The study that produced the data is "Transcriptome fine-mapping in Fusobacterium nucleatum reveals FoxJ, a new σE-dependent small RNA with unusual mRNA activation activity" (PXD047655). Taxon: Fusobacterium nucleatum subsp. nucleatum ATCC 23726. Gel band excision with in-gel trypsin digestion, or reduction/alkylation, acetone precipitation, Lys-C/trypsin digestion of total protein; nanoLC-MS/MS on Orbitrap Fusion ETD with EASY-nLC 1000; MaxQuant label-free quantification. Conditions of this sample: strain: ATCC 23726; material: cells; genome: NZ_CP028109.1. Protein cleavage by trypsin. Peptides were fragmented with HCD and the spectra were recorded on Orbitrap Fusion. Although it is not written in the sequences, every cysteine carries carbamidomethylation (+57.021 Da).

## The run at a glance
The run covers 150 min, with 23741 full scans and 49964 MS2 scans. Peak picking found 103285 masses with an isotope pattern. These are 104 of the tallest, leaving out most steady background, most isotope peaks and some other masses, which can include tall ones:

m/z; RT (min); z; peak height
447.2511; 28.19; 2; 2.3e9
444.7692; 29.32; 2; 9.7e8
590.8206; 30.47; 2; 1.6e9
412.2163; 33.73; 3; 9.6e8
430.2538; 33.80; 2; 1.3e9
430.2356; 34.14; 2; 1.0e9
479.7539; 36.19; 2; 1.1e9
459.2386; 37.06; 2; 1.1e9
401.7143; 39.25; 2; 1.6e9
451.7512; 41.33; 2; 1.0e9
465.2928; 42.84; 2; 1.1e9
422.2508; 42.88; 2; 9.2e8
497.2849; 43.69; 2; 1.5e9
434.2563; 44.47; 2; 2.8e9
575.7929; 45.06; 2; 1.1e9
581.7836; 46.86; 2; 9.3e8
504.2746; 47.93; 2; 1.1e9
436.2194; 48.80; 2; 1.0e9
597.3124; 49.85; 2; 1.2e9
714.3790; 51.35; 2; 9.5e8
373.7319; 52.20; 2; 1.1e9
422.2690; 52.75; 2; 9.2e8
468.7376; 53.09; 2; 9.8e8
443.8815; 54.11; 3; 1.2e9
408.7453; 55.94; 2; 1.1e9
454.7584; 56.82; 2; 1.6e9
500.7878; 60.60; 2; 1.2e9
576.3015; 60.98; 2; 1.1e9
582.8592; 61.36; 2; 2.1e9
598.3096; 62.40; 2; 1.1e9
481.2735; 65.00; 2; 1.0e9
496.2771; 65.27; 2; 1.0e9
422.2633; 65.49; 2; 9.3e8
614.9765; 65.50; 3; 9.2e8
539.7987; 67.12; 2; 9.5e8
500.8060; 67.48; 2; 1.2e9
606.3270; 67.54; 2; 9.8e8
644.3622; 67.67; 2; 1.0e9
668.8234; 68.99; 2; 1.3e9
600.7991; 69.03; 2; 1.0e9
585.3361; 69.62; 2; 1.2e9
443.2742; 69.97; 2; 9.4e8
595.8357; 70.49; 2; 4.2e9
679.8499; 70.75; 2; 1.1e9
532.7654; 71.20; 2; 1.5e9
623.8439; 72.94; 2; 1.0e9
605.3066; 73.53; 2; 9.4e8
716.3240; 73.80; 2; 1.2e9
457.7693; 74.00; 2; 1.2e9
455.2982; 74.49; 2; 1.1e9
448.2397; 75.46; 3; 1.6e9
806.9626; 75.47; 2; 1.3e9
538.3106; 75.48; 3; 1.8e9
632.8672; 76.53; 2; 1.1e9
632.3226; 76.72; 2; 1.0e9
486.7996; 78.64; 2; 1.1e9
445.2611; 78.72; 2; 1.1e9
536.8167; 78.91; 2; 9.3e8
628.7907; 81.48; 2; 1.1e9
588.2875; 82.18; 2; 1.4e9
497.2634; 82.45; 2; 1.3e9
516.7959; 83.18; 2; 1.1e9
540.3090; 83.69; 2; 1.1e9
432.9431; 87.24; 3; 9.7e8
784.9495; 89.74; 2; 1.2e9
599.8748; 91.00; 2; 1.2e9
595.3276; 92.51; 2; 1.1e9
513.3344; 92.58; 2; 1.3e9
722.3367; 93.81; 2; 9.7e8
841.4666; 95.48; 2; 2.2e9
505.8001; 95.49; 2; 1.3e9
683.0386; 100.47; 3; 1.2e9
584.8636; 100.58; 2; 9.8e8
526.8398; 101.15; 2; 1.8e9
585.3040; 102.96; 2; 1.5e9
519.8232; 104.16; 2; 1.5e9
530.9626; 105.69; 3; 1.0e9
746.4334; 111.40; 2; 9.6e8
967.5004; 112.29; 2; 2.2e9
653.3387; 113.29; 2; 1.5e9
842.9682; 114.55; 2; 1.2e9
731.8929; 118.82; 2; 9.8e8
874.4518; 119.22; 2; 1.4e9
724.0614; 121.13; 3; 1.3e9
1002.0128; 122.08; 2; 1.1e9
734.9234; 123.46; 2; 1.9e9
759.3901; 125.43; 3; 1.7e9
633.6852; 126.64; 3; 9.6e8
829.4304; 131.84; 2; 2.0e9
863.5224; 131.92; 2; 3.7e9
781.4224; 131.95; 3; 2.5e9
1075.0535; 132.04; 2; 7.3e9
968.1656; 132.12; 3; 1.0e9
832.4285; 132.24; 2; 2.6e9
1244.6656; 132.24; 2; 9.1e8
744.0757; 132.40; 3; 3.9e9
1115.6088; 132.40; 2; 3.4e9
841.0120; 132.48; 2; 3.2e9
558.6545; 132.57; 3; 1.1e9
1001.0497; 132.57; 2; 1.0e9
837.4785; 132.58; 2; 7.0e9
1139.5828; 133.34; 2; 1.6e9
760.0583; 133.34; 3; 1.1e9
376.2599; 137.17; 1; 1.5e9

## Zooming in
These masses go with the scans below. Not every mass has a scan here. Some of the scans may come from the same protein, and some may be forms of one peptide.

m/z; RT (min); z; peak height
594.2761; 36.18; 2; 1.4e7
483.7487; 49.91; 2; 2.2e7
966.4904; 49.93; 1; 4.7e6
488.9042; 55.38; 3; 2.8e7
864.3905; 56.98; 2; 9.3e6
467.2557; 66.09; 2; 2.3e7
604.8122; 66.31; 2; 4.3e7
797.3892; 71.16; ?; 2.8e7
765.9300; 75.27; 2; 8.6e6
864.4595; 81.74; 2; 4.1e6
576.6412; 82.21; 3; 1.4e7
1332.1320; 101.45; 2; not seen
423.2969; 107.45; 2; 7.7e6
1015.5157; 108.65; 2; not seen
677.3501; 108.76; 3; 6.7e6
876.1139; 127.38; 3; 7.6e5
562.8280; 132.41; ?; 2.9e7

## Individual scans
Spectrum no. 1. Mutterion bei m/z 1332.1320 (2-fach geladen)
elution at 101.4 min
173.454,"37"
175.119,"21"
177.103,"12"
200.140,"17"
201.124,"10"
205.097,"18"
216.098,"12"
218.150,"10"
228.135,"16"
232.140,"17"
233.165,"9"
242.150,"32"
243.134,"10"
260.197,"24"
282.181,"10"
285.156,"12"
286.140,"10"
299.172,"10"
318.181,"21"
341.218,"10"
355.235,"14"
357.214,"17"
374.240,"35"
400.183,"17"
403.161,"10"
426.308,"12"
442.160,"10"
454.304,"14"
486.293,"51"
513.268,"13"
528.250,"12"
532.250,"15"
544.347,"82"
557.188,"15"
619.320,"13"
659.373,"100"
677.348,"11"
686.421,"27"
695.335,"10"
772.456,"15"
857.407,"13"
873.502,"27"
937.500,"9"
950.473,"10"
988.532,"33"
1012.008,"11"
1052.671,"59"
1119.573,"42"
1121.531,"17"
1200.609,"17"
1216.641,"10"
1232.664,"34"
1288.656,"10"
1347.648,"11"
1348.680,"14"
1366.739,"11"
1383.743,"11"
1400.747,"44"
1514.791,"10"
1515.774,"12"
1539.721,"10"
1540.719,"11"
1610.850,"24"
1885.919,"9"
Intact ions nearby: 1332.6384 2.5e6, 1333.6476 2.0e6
Peptide candidates:
1. GFIQSENDEENPALMDTLN(deam)GINIK (near certain)
Peak labels: 260.197 = y2+ +IK | 374.240 = y3+ +N | 544.347 = y5+ +GI | 659.373 = y6+ +N(deam) | 772.456 = y7+ +L | 873.502 = y8+ +T | 988.532 = y9+ +D | 1119.573 = y10+ +M | 1232.664 = y11+ +L | 1400.747 = y13+ +PA | 1514.791 = y14+ +N | 205.097 = b2+ +GF | 318.181 = b3+ +I | 357.214 = y3-NH3+ | 177.103 = a2+ | 200.140 = internal-IN-CO | 216.098 = internal-QS | 228.135 = internal-IN | 242.150 = internal-IQ | 282.181 = internal-PAL | 285.156 = internal-GIN | 286.140 = internal-LN(deam)G | 341.218 = internal-INI | 400.183 = internal-N(deam)GIN | 528.250 = internal-PALMD

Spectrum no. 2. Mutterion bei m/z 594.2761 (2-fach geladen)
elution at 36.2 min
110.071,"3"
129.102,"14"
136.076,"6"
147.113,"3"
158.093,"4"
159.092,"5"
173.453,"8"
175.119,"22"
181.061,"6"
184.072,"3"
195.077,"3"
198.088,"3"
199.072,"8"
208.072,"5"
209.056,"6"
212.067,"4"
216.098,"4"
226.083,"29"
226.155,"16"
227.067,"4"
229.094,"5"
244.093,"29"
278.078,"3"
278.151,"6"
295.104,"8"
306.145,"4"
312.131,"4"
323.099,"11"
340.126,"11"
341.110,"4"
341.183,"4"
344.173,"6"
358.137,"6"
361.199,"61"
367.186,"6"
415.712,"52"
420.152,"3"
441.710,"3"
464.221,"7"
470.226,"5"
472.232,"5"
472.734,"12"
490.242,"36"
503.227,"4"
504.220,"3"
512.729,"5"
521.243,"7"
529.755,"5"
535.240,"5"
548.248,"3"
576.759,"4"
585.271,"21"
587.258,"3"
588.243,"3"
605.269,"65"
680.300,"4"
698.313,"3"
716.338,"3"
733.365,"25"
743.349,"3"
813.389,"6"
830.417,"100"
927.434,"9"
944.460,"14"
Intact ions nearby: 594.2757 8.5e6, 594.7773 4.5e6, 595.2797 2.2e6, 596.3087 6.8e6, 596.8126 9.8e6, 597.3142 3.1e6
Peptide candidates:
1. ENNPKDEWR (near certain)
Peak labels: 175.119 = y1+ +R | 361.199 = y2+ +W | 490.242 = y3+ +E | 605.269 = y4+ +D | 733.365 = y5+ +K | 367.186 = y5++ | 830.417 = y6+ +P | 415.712 = y6++ | 944.460 = y7+ +N | 472.734 = y7++ | 529.755 = y8++ +N | 244.093 = b2+ +EN | 358.137 = b3+ +N | 698.313 = b6+ +PKD | 158.093 = y1-NH3+ | 344.173 = y2-NH3+ | 472.232 = y3-H2O+ | 587.258 = y4-H2O+ | 588.243 = y4-NH3+ | 716.338 = y5-NH3+ | 813.389 = y6-NH3+ | 927.434 = y7-NH3+ | 464.221 = y7-NH3++ | 521.243 = y8-NH3++ | 226.083 = b2-H2O+ | 227.067 = b2-NH3+ | 340.126 = b3-H2O+ | 341.110 = b3-NH3+ | 680.300 = b6-H2O+ | 216.098 = a2+ | 585.271 = precursor-H2O++ | 226.155 = internal-PK | 229.094 = internal-NN | 341.183 = internal-PKD | 470.226 = internal-PKDE | 159.092 = W immonium

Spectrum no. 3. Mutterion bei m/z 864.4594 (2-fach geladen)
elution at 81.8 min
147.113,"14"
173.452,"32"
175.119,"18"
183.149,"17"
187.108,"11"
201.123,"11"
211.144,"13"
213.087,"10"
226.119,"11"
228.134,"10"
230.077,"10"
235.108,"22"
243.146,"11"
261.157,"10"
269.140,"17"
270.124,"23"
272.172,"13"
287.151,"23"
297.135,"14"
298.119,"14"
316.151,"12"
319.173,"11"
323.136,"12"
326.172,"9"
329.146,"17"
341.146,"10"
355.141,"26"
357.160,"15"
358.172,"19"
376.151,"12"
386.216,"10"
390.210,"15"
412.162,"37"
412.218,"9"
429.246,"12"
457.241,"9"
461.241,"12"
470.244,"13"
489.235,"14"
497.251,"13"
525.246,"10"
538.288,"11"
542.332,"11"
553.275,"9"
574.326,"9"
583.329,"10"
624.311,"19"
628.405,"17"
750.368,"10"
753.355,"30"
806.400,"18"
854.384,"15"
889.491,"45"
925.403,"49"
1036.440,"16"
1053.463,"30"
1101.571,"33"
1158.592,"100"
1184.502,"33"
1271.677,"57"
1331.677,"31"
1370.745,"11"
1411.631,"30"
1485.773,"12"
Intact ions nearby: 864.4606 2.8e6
Peptide candidates:
1. KNDVLGPDYLNLNPR (near certain)
Peak labels: 175.119 = y1+ +R | 272.172 = y2+ +P | 386.216 = y3+ +N | 889.491 = y7+ | 1101.571 = y9+ +PD | 1158.592 = y10+ +G | 1271.677 = y11+ +L | 1370.745 = y12+ +V | 1485.773 = y13+ +D | 243.146 = b2+ +KN | 358.172 = b3+ +D | 457.241 = b4+ +V | 226.119 = b2-NH3+ | 341.146 = b3-NH3+ | 429.246 = a4+ | 329.146 = internal-NDV | 376.151 = internal-PDY | 489.235 = internal-PDYL

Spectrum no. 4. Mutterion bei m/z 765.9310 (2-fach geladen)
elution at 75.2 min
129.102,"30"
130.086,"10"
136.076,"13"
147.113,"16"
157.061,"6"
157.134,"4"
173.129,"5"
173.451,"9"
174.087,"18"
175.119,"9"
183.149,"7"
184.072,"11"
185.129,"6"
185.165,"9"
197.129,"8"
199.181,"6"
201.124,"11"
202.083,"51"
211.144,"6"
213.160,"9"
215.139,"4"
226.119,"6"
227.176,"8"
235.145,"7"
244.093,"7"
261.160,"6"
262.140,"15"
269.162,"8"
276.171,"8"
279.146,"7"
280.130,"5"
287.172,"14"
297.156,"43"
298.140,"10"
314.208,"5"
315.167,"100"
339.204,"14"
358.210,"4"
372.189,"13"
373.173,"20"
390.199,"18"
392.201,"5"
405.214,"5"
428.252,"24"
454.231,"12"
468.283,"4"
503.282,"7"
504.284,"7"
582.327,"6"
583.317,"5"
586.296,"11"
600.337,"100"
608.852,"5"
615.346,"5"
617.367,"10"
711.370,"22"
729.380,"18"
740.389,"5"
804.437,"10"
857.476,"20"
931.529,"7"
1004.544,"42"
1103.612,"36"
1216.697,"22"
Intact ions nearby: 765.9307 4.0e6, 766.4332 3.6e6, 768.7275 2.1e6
Peptide candidates:
1. NSIIVFKEPIQDK (near certain)
Peak labels: 147.113 = y1+ +K | 262.140 = y2+ +D | 390.199 = y3+ +Q | 503.282 = y4+ +I | 600.337 = y5+ +P | 729.380 = y6+ +E | 857.476 = y7+ +K | 1004.544 = y8+ +F | 1103.612 = y9+ +V | 1216.697 = y10+ +I | 608.852 = y10++ | 202.083 = b2+ +NS | 315.167 = b3+ +I | 428.252 = b4+ +I | 931.529 = b8+ | 129.102 = y1-H2O+ | 130.086 = y1-NH3+ | 372.189 = y3-H2O+ | 373.173 = y3-NH3+ | 582.327 = y5-H2O+ | 711.370 = y6-H2O+ | 184.072 = b2-H2O+ | 297.156 = b3-H2O+ | 298.140 = b3-NH3+ | 174.087 = a2+ | 287.172 = a3+ | 173.129 = internal-SI-CO | 183.149 = internal-PI-CO | 185.165 = internal-IV-CO | 199.181 = internal-II-CO | 201.124 = internal-SI | 211.144 = internal-PI | 213.160 = internal-IV | 227.176 = internal-II | 244.093 = internal-QD | 276.171 = internal-FK | 314.208 = internal-SII | 339.204 = internal-PIQ | 405.214 = internal-FKE | 454.231 = internal-PIQD | 468.283 = internal-KEPI | 504.284 = internal-VFKE

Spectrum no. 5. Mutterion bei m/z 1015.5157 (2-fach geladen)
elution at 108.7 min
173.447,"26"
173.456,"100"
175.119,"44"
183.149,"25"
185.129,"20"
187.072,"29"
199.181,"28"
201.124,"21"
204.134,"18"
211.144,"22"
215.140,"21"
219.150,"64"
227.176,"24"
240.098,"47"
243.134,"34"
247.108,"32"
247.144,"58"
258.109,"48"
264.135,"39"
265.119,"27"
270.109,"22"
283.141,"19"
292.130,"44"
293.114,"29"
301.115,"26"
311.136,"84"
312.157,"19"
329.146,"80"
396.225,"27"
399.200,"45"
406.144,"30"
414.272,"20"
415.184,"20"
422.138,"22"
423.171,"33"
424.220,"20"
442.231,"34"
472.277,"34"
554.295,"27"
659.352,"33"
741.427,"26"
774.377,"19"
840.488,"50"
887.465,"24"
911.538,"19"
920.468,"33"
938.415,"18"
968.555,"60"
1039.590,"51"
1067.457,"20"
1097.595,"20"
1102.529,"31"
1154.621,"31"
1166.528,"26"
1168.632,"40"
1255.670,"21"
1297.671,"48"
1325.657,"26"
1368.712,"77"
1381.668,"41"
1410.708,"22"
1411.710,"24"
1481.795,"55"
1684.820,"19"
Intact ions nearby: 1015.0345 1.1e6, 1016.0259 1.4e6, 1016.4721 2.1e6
Peptide candidates:
1. FVVNGEETGPILDFIHDK (near certain)
Peak labels: 399.200 = y3+ +HDK | 659.352 = y5+ +FI | 774.377 = y6+ +D | 887.465 = y7+ +L | 1097.595 = y9+ +PI | 1154.621 = y10+ +G | 1255.670 = y11+ +T | 1684.820 = y15+ | 247.144 = b2+ +FV | 219.150 = a2+

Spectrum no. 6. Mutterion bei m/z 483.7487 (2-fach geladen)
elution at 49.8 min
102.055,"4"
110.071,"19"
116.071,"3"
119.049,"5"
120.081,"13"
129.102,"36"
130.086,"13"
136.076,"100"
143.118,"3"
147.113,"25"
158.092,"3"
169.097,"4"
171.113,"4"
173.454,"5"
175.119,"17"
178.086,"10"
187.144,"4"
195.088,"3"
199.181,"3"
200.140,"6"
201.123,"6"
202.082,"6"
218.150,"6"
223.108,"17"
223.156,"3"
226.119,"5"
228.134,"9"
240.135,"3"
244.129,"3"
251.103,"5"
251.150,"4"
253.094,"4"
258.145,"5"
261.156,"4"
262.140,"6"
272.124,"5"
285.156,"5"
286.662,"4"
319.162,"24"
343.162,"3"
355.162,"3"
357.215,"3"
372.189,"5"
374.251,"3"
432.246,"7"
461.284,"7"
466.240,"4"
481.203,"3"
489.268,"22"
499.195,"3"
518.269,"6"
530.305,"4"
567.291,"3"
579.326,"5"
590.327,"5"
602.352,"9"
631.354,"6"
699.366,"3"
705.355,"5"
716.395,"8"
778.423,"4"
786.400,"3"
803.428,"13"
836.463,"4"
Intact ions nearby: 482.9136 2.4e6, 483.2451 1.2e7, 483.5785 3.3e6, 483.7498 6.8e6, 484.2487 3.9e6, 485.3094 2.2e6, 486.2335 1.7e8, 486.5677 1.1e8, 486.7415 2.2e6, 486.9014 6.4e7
Peptide candidates:
1. YSNLGIGDK (near certain)
Peak labels: 147.113 = y1+ +K | 262.140 = y2+ +D | 319.162 = y3+ +G | 432.246 = y4+ +I | 489.268 = y5+ +G | 602.352 = y6+ +L | 716.395 = y7+ +N | 803.428 = y8+ +S | 251.103 = b2+ +YS | 705.355 = b7+ | 129.102 = y1-H2O+ | 130.086 = y1-NH3+ | 244.129 = y2-H2O+ | 699.366 = y7-NH3+ | 786.400 = y8-NH3+ | 223.108 = a2+ | 143.118 = internal-LG-CO | 171.113 = internal-LG | 200.140 = internal-NL-CO | 202.082 = internal-SN | 228.134 = internal-NL | 285.156 = internal-NLG | 343.162 = internal-GIGD | 372.189 = internal-SNLG | 136.076 = Y immonium

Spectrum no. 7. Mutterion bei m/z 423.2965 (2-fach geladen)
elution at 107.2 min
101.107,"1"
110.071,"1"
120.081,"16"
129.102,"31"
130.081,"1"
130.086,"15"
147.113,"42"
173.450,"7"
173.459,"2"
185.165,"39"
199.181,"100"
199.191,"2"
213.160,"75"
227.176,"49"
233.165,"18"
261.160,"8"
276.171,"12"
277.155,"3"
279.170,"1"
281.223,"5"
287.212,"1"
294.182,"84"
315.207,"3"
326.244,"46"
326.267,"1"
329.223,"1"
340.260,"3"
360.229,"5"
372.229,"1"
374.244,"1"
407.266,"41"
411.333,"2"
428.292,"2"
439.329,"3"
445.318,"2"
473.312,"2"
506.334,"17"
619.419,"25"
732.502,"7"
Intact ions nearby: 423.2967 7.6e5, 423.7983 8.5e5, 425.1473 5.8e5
Peptide candidates:
1. IILVLFK (toss-up)
2. ILLVLFK (toss-up)
Peak labels, assuming the first: 147.113 = y1+ +K | 294.182 = y2+ +F | 407.266 = y3+ +L | 506.334 = y4+ +V | 619.419 = y5+ +L | 732.502 = y6+ +I | 227.176 = b2+ +II | 340.260 = b3+ +L | 439.329 = b4+ +V | 129.102 = y1-H2O+ | 130.086 = y1-NH3+ | 276.171 = y2-H2O+ | 277.155 = y2-NH3+ | 199.181 = a2+ | 411.333 = a4+ | 185.165 = internal-LV-CO | 213.160 = internal-LV | 233.165 = internal-LF-CO | 261.160 = internal-LF | 326.244 = internal-ILV | 360.229 = internal-VLF | 473.312 = internal-LVLF | 101.107 = K immonium | 120.081 = F immonium

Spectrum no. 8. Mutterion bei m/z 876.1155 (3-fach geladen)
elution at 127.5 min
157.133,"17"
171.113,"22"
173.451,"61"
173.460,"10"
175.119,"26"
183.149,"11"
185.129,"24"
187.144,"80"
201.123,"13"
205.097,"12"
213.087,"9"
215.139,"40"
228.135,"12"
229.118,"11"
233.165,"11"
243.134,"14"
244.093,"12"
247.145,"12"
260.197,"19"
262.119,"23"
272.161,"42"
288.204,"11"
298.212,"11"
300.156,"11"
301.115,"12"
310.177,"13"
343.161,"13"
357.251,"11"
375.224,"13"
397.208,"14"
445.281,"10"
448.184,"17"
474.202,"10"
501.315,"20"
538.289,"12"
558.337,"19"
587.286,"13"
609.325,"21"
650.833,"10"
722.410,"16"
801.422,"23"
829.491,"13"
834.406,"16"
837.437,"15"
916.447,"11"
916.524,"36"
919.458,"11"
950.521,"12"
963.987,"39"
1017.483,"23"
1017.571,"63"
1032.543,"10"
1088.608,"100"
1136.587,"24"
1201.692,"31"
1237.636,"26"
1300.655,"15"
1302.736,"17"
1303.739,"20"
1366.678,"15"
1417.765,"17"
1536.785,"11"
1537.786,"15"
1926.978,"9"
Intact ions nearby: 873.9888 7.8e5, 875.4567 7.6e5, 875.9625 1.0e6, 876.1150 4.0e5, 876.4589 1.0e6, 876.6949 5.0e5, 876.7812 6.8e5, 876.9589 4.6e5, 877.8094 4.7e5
Peptide candidates:
1. IPTGSMIPTIEVGDRVFADMVSYK (toss-up)
Peak labels: 310.177 = y2+ +YK | 397.208 = y3+ +S | 1926.978 = y17+ | 963.987 = y17++ | 587.286 = b6+ | 183.149 = a2+
Likely co-fragmented peptide: FGGADTLATSNTIAAAIR (2+), giving 175.119 = y1+ | 205.097 = b2+ | 262.119 = b3+ | 288.204 = y2+ | 448.184 = b5+ | 501.315 = y5+ | 829.491 = y8+ | 834.406 = b9+ | 916.524 = y9+ | 1017.571 = y10+ | 1088.608 = y11+ | 1201.692 = y12+ | 1302.736 = y13+ | 1417.765 = y14+

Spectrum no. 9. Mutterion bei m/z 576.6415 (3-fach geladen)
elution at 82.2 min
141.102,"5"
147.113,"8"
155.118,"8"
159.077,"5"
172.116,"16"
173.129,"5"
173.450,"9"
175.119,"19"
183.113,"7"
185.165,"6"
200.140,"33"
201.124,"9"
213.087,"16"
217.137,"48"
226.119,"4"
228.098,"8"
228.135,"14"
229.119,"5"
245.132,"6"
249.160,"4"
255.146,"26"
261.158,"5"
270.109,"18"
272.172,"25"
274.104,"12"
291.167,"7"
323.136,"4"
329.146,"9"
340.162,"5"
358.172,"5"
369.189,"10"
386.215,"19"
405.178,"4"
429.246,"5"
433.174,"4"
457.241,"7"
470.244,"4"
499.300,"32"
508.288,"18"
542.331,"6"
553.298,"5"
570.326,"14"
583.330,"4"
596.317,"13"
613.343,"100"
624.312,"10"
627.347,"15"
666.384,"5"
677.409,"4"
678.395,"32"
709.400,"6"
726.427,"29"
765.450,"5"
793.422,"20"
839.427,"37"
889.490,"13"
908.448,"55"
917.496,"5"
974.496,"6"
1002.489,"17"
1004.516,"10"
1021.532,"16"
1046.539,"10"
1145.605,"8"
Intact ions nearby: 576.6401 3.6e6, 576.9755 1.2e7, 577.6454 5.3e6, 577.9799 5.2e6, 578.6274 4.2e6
The same neutral mass as scan 3, in a different charge state and at about the same time. Shared peaks include scan 3's b3+, b4+, y1+, y2+, y3+ and y7+.
Peptide candidates:
1. KNDVLGPDYLNLNPR (near certain)
Peak labels: 175.119 = y1+ +R | 272.172 = y2+ +P | 386.215 = y3+ +N | 499.300 = y4+ +L | 613.343 = y5+ +N | 726.427 = y6+ +L | 889.490 = y7+ +Y | 1004.516 = y8+ +D | 358.172 = b3+ +KND | 457.241 = b4+ +V | 570.326 = b5+ +L | 627.347 = b6+ +G | 839.427 = b8+ +PD | 1002.489 = b9+ +Y | 255.146 = y2-NH3+ | 369.189 = y3-NH3+ | 596.317 = y5-NH3+ | 709.400 = y6-NH3+ | 226.119 = b2-NH3+ | 340.162 = b3-H2O+ | 553.298 = b5-NH3+ | 429.246 = a4+ | 542.331 = a5+ | 974.496 = a9+ | 200.140 = internal-LN-CO | 213.087 = internal-PD | 228.135 = internal-LN | 270.109 = internal-GPD | 329.146 = internal-NDV | 433.174 = internal-GPDY
Likely co-fragmented peptide: MLDDGIGYLR (2+), giving 245.132 = b2+ | 508.288 = y4+ | 678.395 = y6+ | 793.422 = y7+ | 908.448 = y8+ | 1021.532 = y9+

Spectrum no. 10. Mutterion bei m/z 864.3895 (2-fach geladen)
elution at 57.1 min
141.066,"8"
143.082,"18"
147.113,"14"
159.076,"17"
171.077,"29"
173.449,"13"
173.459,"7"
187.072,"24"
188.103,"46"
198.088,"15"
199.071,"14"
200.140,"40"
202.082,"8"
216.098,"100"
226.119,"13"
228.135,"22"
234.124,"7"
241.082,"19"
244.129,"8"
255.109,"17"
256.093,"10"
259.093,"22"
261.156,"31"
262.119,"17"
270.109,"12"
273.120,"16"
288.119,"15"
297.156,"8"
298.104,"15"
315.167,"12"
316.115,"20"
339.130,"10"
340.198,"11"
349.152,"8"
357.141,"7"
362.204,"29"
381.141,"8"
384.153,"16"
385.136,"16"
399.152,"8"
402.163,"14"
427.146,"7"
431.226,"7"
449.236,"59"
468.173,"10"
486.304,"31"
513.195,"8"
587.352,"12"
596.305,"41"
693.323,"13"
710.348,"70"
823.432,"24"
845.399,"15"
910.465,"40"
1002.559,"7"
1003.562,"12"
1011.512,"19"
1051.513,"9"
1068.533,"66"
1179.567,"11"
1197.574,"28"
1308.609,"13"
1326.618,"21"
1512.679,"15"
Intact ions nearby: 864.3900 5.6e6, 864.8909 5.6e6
Peptide candidates:
1. NTGEEEGTSINFSTNK (near certain)
Peak labels: 147.113 = y1+ +K | 261.156 = y2+ +N | 362.204 = y3+ +T | 449.236 = y4+ +S | 596.305 = y5+ +F | 710.348 = y6+ +N | 823.432 = y7+ +I | 910.465 = y8+ +S | 1011.512 = y9+ +T | 1068.533 = y10+ +G | 1197.574 = y11+ +E | 1326.618 = y12+ +E | 1512.679 = y14+ +GE | 216.098 = b2+ +NT | 273.120 = b3+ +G | 402.163 = b4+ +E | 244.129 = y2-NH3+ | 431.226 = y4-H2O+ | 693.323 = y6-NH3+ | 1051.513 = y10-NH3+ | 1179.567 = y11-H2O+ | 1308.609 = y12-H2O+ | 198.088 = b2-H2O+ | 199.071 = b2-NH3+ | 255.109 = b3-H2O+ | 256.093 = b3-NH3+ | 384.153 = b4-H2O+ | 385.136 = b4-NH3+ | 513.195 = b5-H2O+ | 188.103 = a2+ | 141.066 = internal-TG-H2O | 159.076 = internal-TG | 187.072 = internal-GE | 200.140 = internal-IN-CO | 228.135 = internal-IN | 234.124 = internal-NF-CO | 241.082 = internal-EE-H2O | 259.093 = internal-EE | 262.119 = internal-NF | 270.109 = internal-TGE-H2O | 288.119 = internal-TGE | 297.156 = internal-SIN-H2O | 298.104 = internal-GEE-H2O | 315.167 = internal-SIN | 316.115 = internal-GEE | 349.152 = internal-NFS

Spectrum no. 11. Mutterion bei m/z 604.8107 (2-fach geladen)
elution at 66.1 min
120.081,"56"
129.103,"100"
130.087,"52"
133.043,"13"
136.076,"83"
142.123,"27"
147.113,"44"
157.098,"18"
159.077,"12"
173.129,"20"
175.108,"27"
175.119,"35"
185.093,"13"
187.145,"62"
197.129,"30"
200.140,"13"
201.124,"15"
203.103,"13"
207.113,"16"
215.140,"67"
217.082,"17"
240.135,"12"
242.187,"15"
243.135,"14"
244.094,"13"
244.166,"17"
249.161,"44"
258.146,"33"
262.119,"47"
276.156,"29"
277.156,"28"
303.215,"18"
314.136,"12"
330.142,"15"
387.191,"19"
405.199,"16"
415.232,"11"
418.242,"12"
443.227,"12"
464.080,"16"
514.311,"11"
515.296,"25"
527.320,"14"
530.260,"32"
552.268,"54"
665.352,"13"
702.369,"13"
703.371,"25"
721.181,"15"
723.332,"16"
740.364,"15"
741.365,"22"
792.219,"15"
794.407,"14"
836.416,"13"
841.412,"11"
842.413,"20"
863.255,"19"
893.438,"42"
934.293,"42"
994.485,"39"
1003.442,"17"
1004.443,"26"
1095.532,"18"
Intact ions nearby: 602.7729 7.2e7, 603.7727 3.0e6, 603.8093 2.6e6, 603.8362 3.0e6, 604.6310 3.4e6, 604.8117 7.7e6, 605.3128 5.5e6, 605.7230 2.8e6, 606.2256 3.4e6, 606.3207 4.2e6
Peptide candidates:
1. ITTGGNIFEEK (near certain)
Peak labels: 147.113 = y1+ +K | 276.156 = y2+ +E | 405.199 = y3+ +E | 552.268 = y4+ +F | 665.352 = y5+ +I | 836.416 = y7+ +GN | 893.438 = y8+ +G | 994.485 = y9+ +T | 1095.532 = y10+ +T | 215.140 = b2+ +IT | 129.103 = y1-H2O+ | 130.087 = y1-NH3+ | 258.146 = y2-H2O+ | 387.191 = y3-H2O+ | 197.129 = b2-H2O+ | 187.145 = a2+ | 330.142 = internal-TGGN | 120.081 = F immonium

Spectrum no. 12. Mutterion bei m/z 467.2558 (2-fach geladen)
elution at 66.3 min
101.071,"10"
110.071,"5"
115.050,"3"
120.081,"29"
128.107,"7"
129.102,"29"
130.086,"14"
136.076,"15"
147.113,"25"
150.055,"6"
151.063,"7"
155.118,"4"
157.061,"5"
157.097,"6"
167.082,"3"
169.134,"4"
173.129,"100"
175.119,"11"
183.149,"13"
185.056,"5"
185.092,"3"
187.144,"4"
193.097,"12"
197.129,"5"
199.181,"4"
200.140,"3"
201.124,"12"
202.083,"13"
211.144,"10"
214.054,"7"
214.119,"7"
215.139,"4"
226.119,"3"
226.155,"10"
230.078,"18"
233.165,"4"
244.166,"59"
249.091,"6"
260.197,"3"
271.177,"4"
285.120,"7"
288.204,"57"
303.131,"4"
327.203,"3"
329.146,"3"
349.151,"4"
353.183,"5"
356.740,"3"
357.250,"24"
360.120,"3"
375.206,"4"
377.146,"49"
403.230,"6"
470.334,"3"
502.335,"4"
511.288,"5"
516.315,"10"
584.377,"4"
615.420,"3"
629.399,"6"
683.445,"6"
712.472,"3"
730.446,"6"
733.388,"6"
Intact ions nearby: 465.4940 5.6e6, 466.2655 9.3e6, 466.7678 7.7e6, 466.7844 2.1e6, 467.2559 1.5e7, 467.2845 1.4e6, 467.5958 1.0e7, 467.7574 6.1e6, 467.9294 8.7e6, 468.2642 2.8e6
Peptide candidates:
1. TVNDFIPK (very likely)
Peak labels: 147.113 = y1+ +K | 244.166 = y2+ +P | 357.250 = y3+ +I | 733.388 = y6+ +NDF | 201.124 = b2+ +TV | 129.102 = y1-H2O+ | 130.086 = y1-NH3+ | 226.155 = y2-H2O+ | 173.129 = a2+ | 329.146 = internal-VND | 377.146 = internal-NDF | 120.081 = F immonium

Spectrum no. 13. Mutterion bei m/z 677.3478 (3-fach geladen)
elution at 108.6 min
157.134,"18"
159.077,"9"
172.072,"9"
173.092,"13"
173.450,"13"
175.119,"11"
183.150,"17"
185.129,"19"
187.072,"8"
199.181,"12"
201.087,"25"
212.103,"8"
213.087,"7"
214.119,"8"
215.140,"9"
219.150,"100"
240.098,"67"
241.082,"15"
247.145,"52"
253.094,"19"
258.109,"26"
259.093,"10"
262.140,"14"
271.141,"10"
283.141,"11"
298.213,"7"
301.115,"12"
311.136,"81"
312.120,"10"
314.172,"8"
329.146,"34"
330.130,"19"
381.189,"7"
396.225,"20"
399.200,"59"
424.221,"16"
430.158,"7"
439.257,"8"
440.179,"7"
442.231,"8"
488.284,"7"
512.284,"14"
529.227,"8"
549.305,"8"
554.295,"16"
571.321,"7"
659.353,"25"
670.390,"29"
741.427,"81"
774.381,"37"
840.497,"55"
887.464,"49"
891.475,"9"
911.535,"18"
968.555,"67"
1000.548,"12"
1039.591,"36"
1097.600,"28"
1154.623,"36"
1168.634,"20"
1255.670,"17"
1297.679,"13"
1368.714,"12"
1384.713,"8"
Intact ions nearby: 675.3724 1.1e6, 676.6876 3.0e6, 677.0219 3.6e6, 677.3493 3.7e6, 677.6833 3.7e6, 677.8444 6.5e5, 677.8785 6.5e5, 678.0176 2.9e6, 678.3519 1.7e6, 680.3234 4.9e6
Same neutral mass as scan 5, in a different charge state and at about the same time. The peaks in common include scan 5's b2+, y3+, y5+, y6+, y7+, y9+, y10+ and y11+.
Peptide candidates:
1. FVVNGEETGPILDFIHDK (near certain)
Peak labels: 262.140 = y2+ +DK | 399.200 = y3+ +H | 512.284 = y4+ +I | 659.353 = y5+ +F | 774.381 = y6+ +D | 887.464 = y7+ +L | 1000.548 = y8+ +I | 1097.600 = y9+ +P | 549.305 = y9++ | 1154.623 = y10+ +G | 1255.670 = y11+ +T | 1384.713 = y12+ +E | 247.145 = b2+ +FV | 381.189 = y3-H2O+ | 219.150 = a2+ | 271.141 = internal-VNG | 301.115 = internal-NGE | 430.158 = internal-NGEE | 439.257 = internal-PILD

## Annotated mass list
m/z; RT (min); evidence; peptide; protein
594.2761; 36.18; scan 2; ENNPKDEWR; DUF4367 domain-containing protein (D5RBM0)
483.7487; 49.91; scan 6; YSNLGIGDK; lepB
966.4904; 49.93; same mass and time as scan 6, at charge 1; YSNLGIGDK; lepB
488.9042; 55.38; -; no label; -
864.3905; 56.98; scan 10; NTGEEEGTSINFSTNK; DUF4367 domain-containing protein (D5RBM0)
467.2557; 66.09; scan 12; TVNDFIPK; DUF4367 domain-containing protein (D5RBM0)
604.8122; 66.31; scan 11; ITTGGNIFEEK; DUF4367 domain-containing protein (D5RBM0)
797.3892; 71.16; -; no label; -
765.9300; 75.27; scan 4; NSIIVFKEPIQDK; lepB
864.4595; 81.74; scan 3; KNDVLGPDYLNLNPR; DUF4367 domain-containing protein (D5RBM0)
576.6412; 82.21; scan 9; KNDVLGPDYLNLNPR; DUF4367 domain-containing protein (D5RBM0)
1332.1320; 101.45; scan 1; GFIQSENDEENPALMDTLN(deam)GINIK; DUF4367 domain-containing protein (D5RBM0)
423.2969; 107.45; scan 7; IILVLFK (I or L uncertain); DUF4367 domain-containing protein (D5RBM0)
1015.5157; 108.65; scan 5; FVVNGEETGPILDFIHDK; lepB
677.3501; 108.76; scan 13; FVVNGEETGPILDFIHDK; lepB
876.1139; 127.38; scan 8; IPTGSMIPTIEVGDRVFADMVSYK (uncertain); lepB, if the peptide is right
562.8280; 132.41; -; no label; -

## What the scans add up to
- Scans 1, 2, 3, 7, 9, 10, 11 and 12: 7 peptides of DUF4367 domain-containing protein (HMPREF0397_0605, D5RBM0). These scans cover residues 30-37, 71-92, 107-130, 176-191 and 194-213 of its 239 residues.
- Scans 4, 5, 6 and 13: 3 peptides of Signal peptidase I (lepB, D5RBX7). These scans cover residues 125-137, 171-179 and 232-249 of its 312 residues. Scan 8 may belong here too.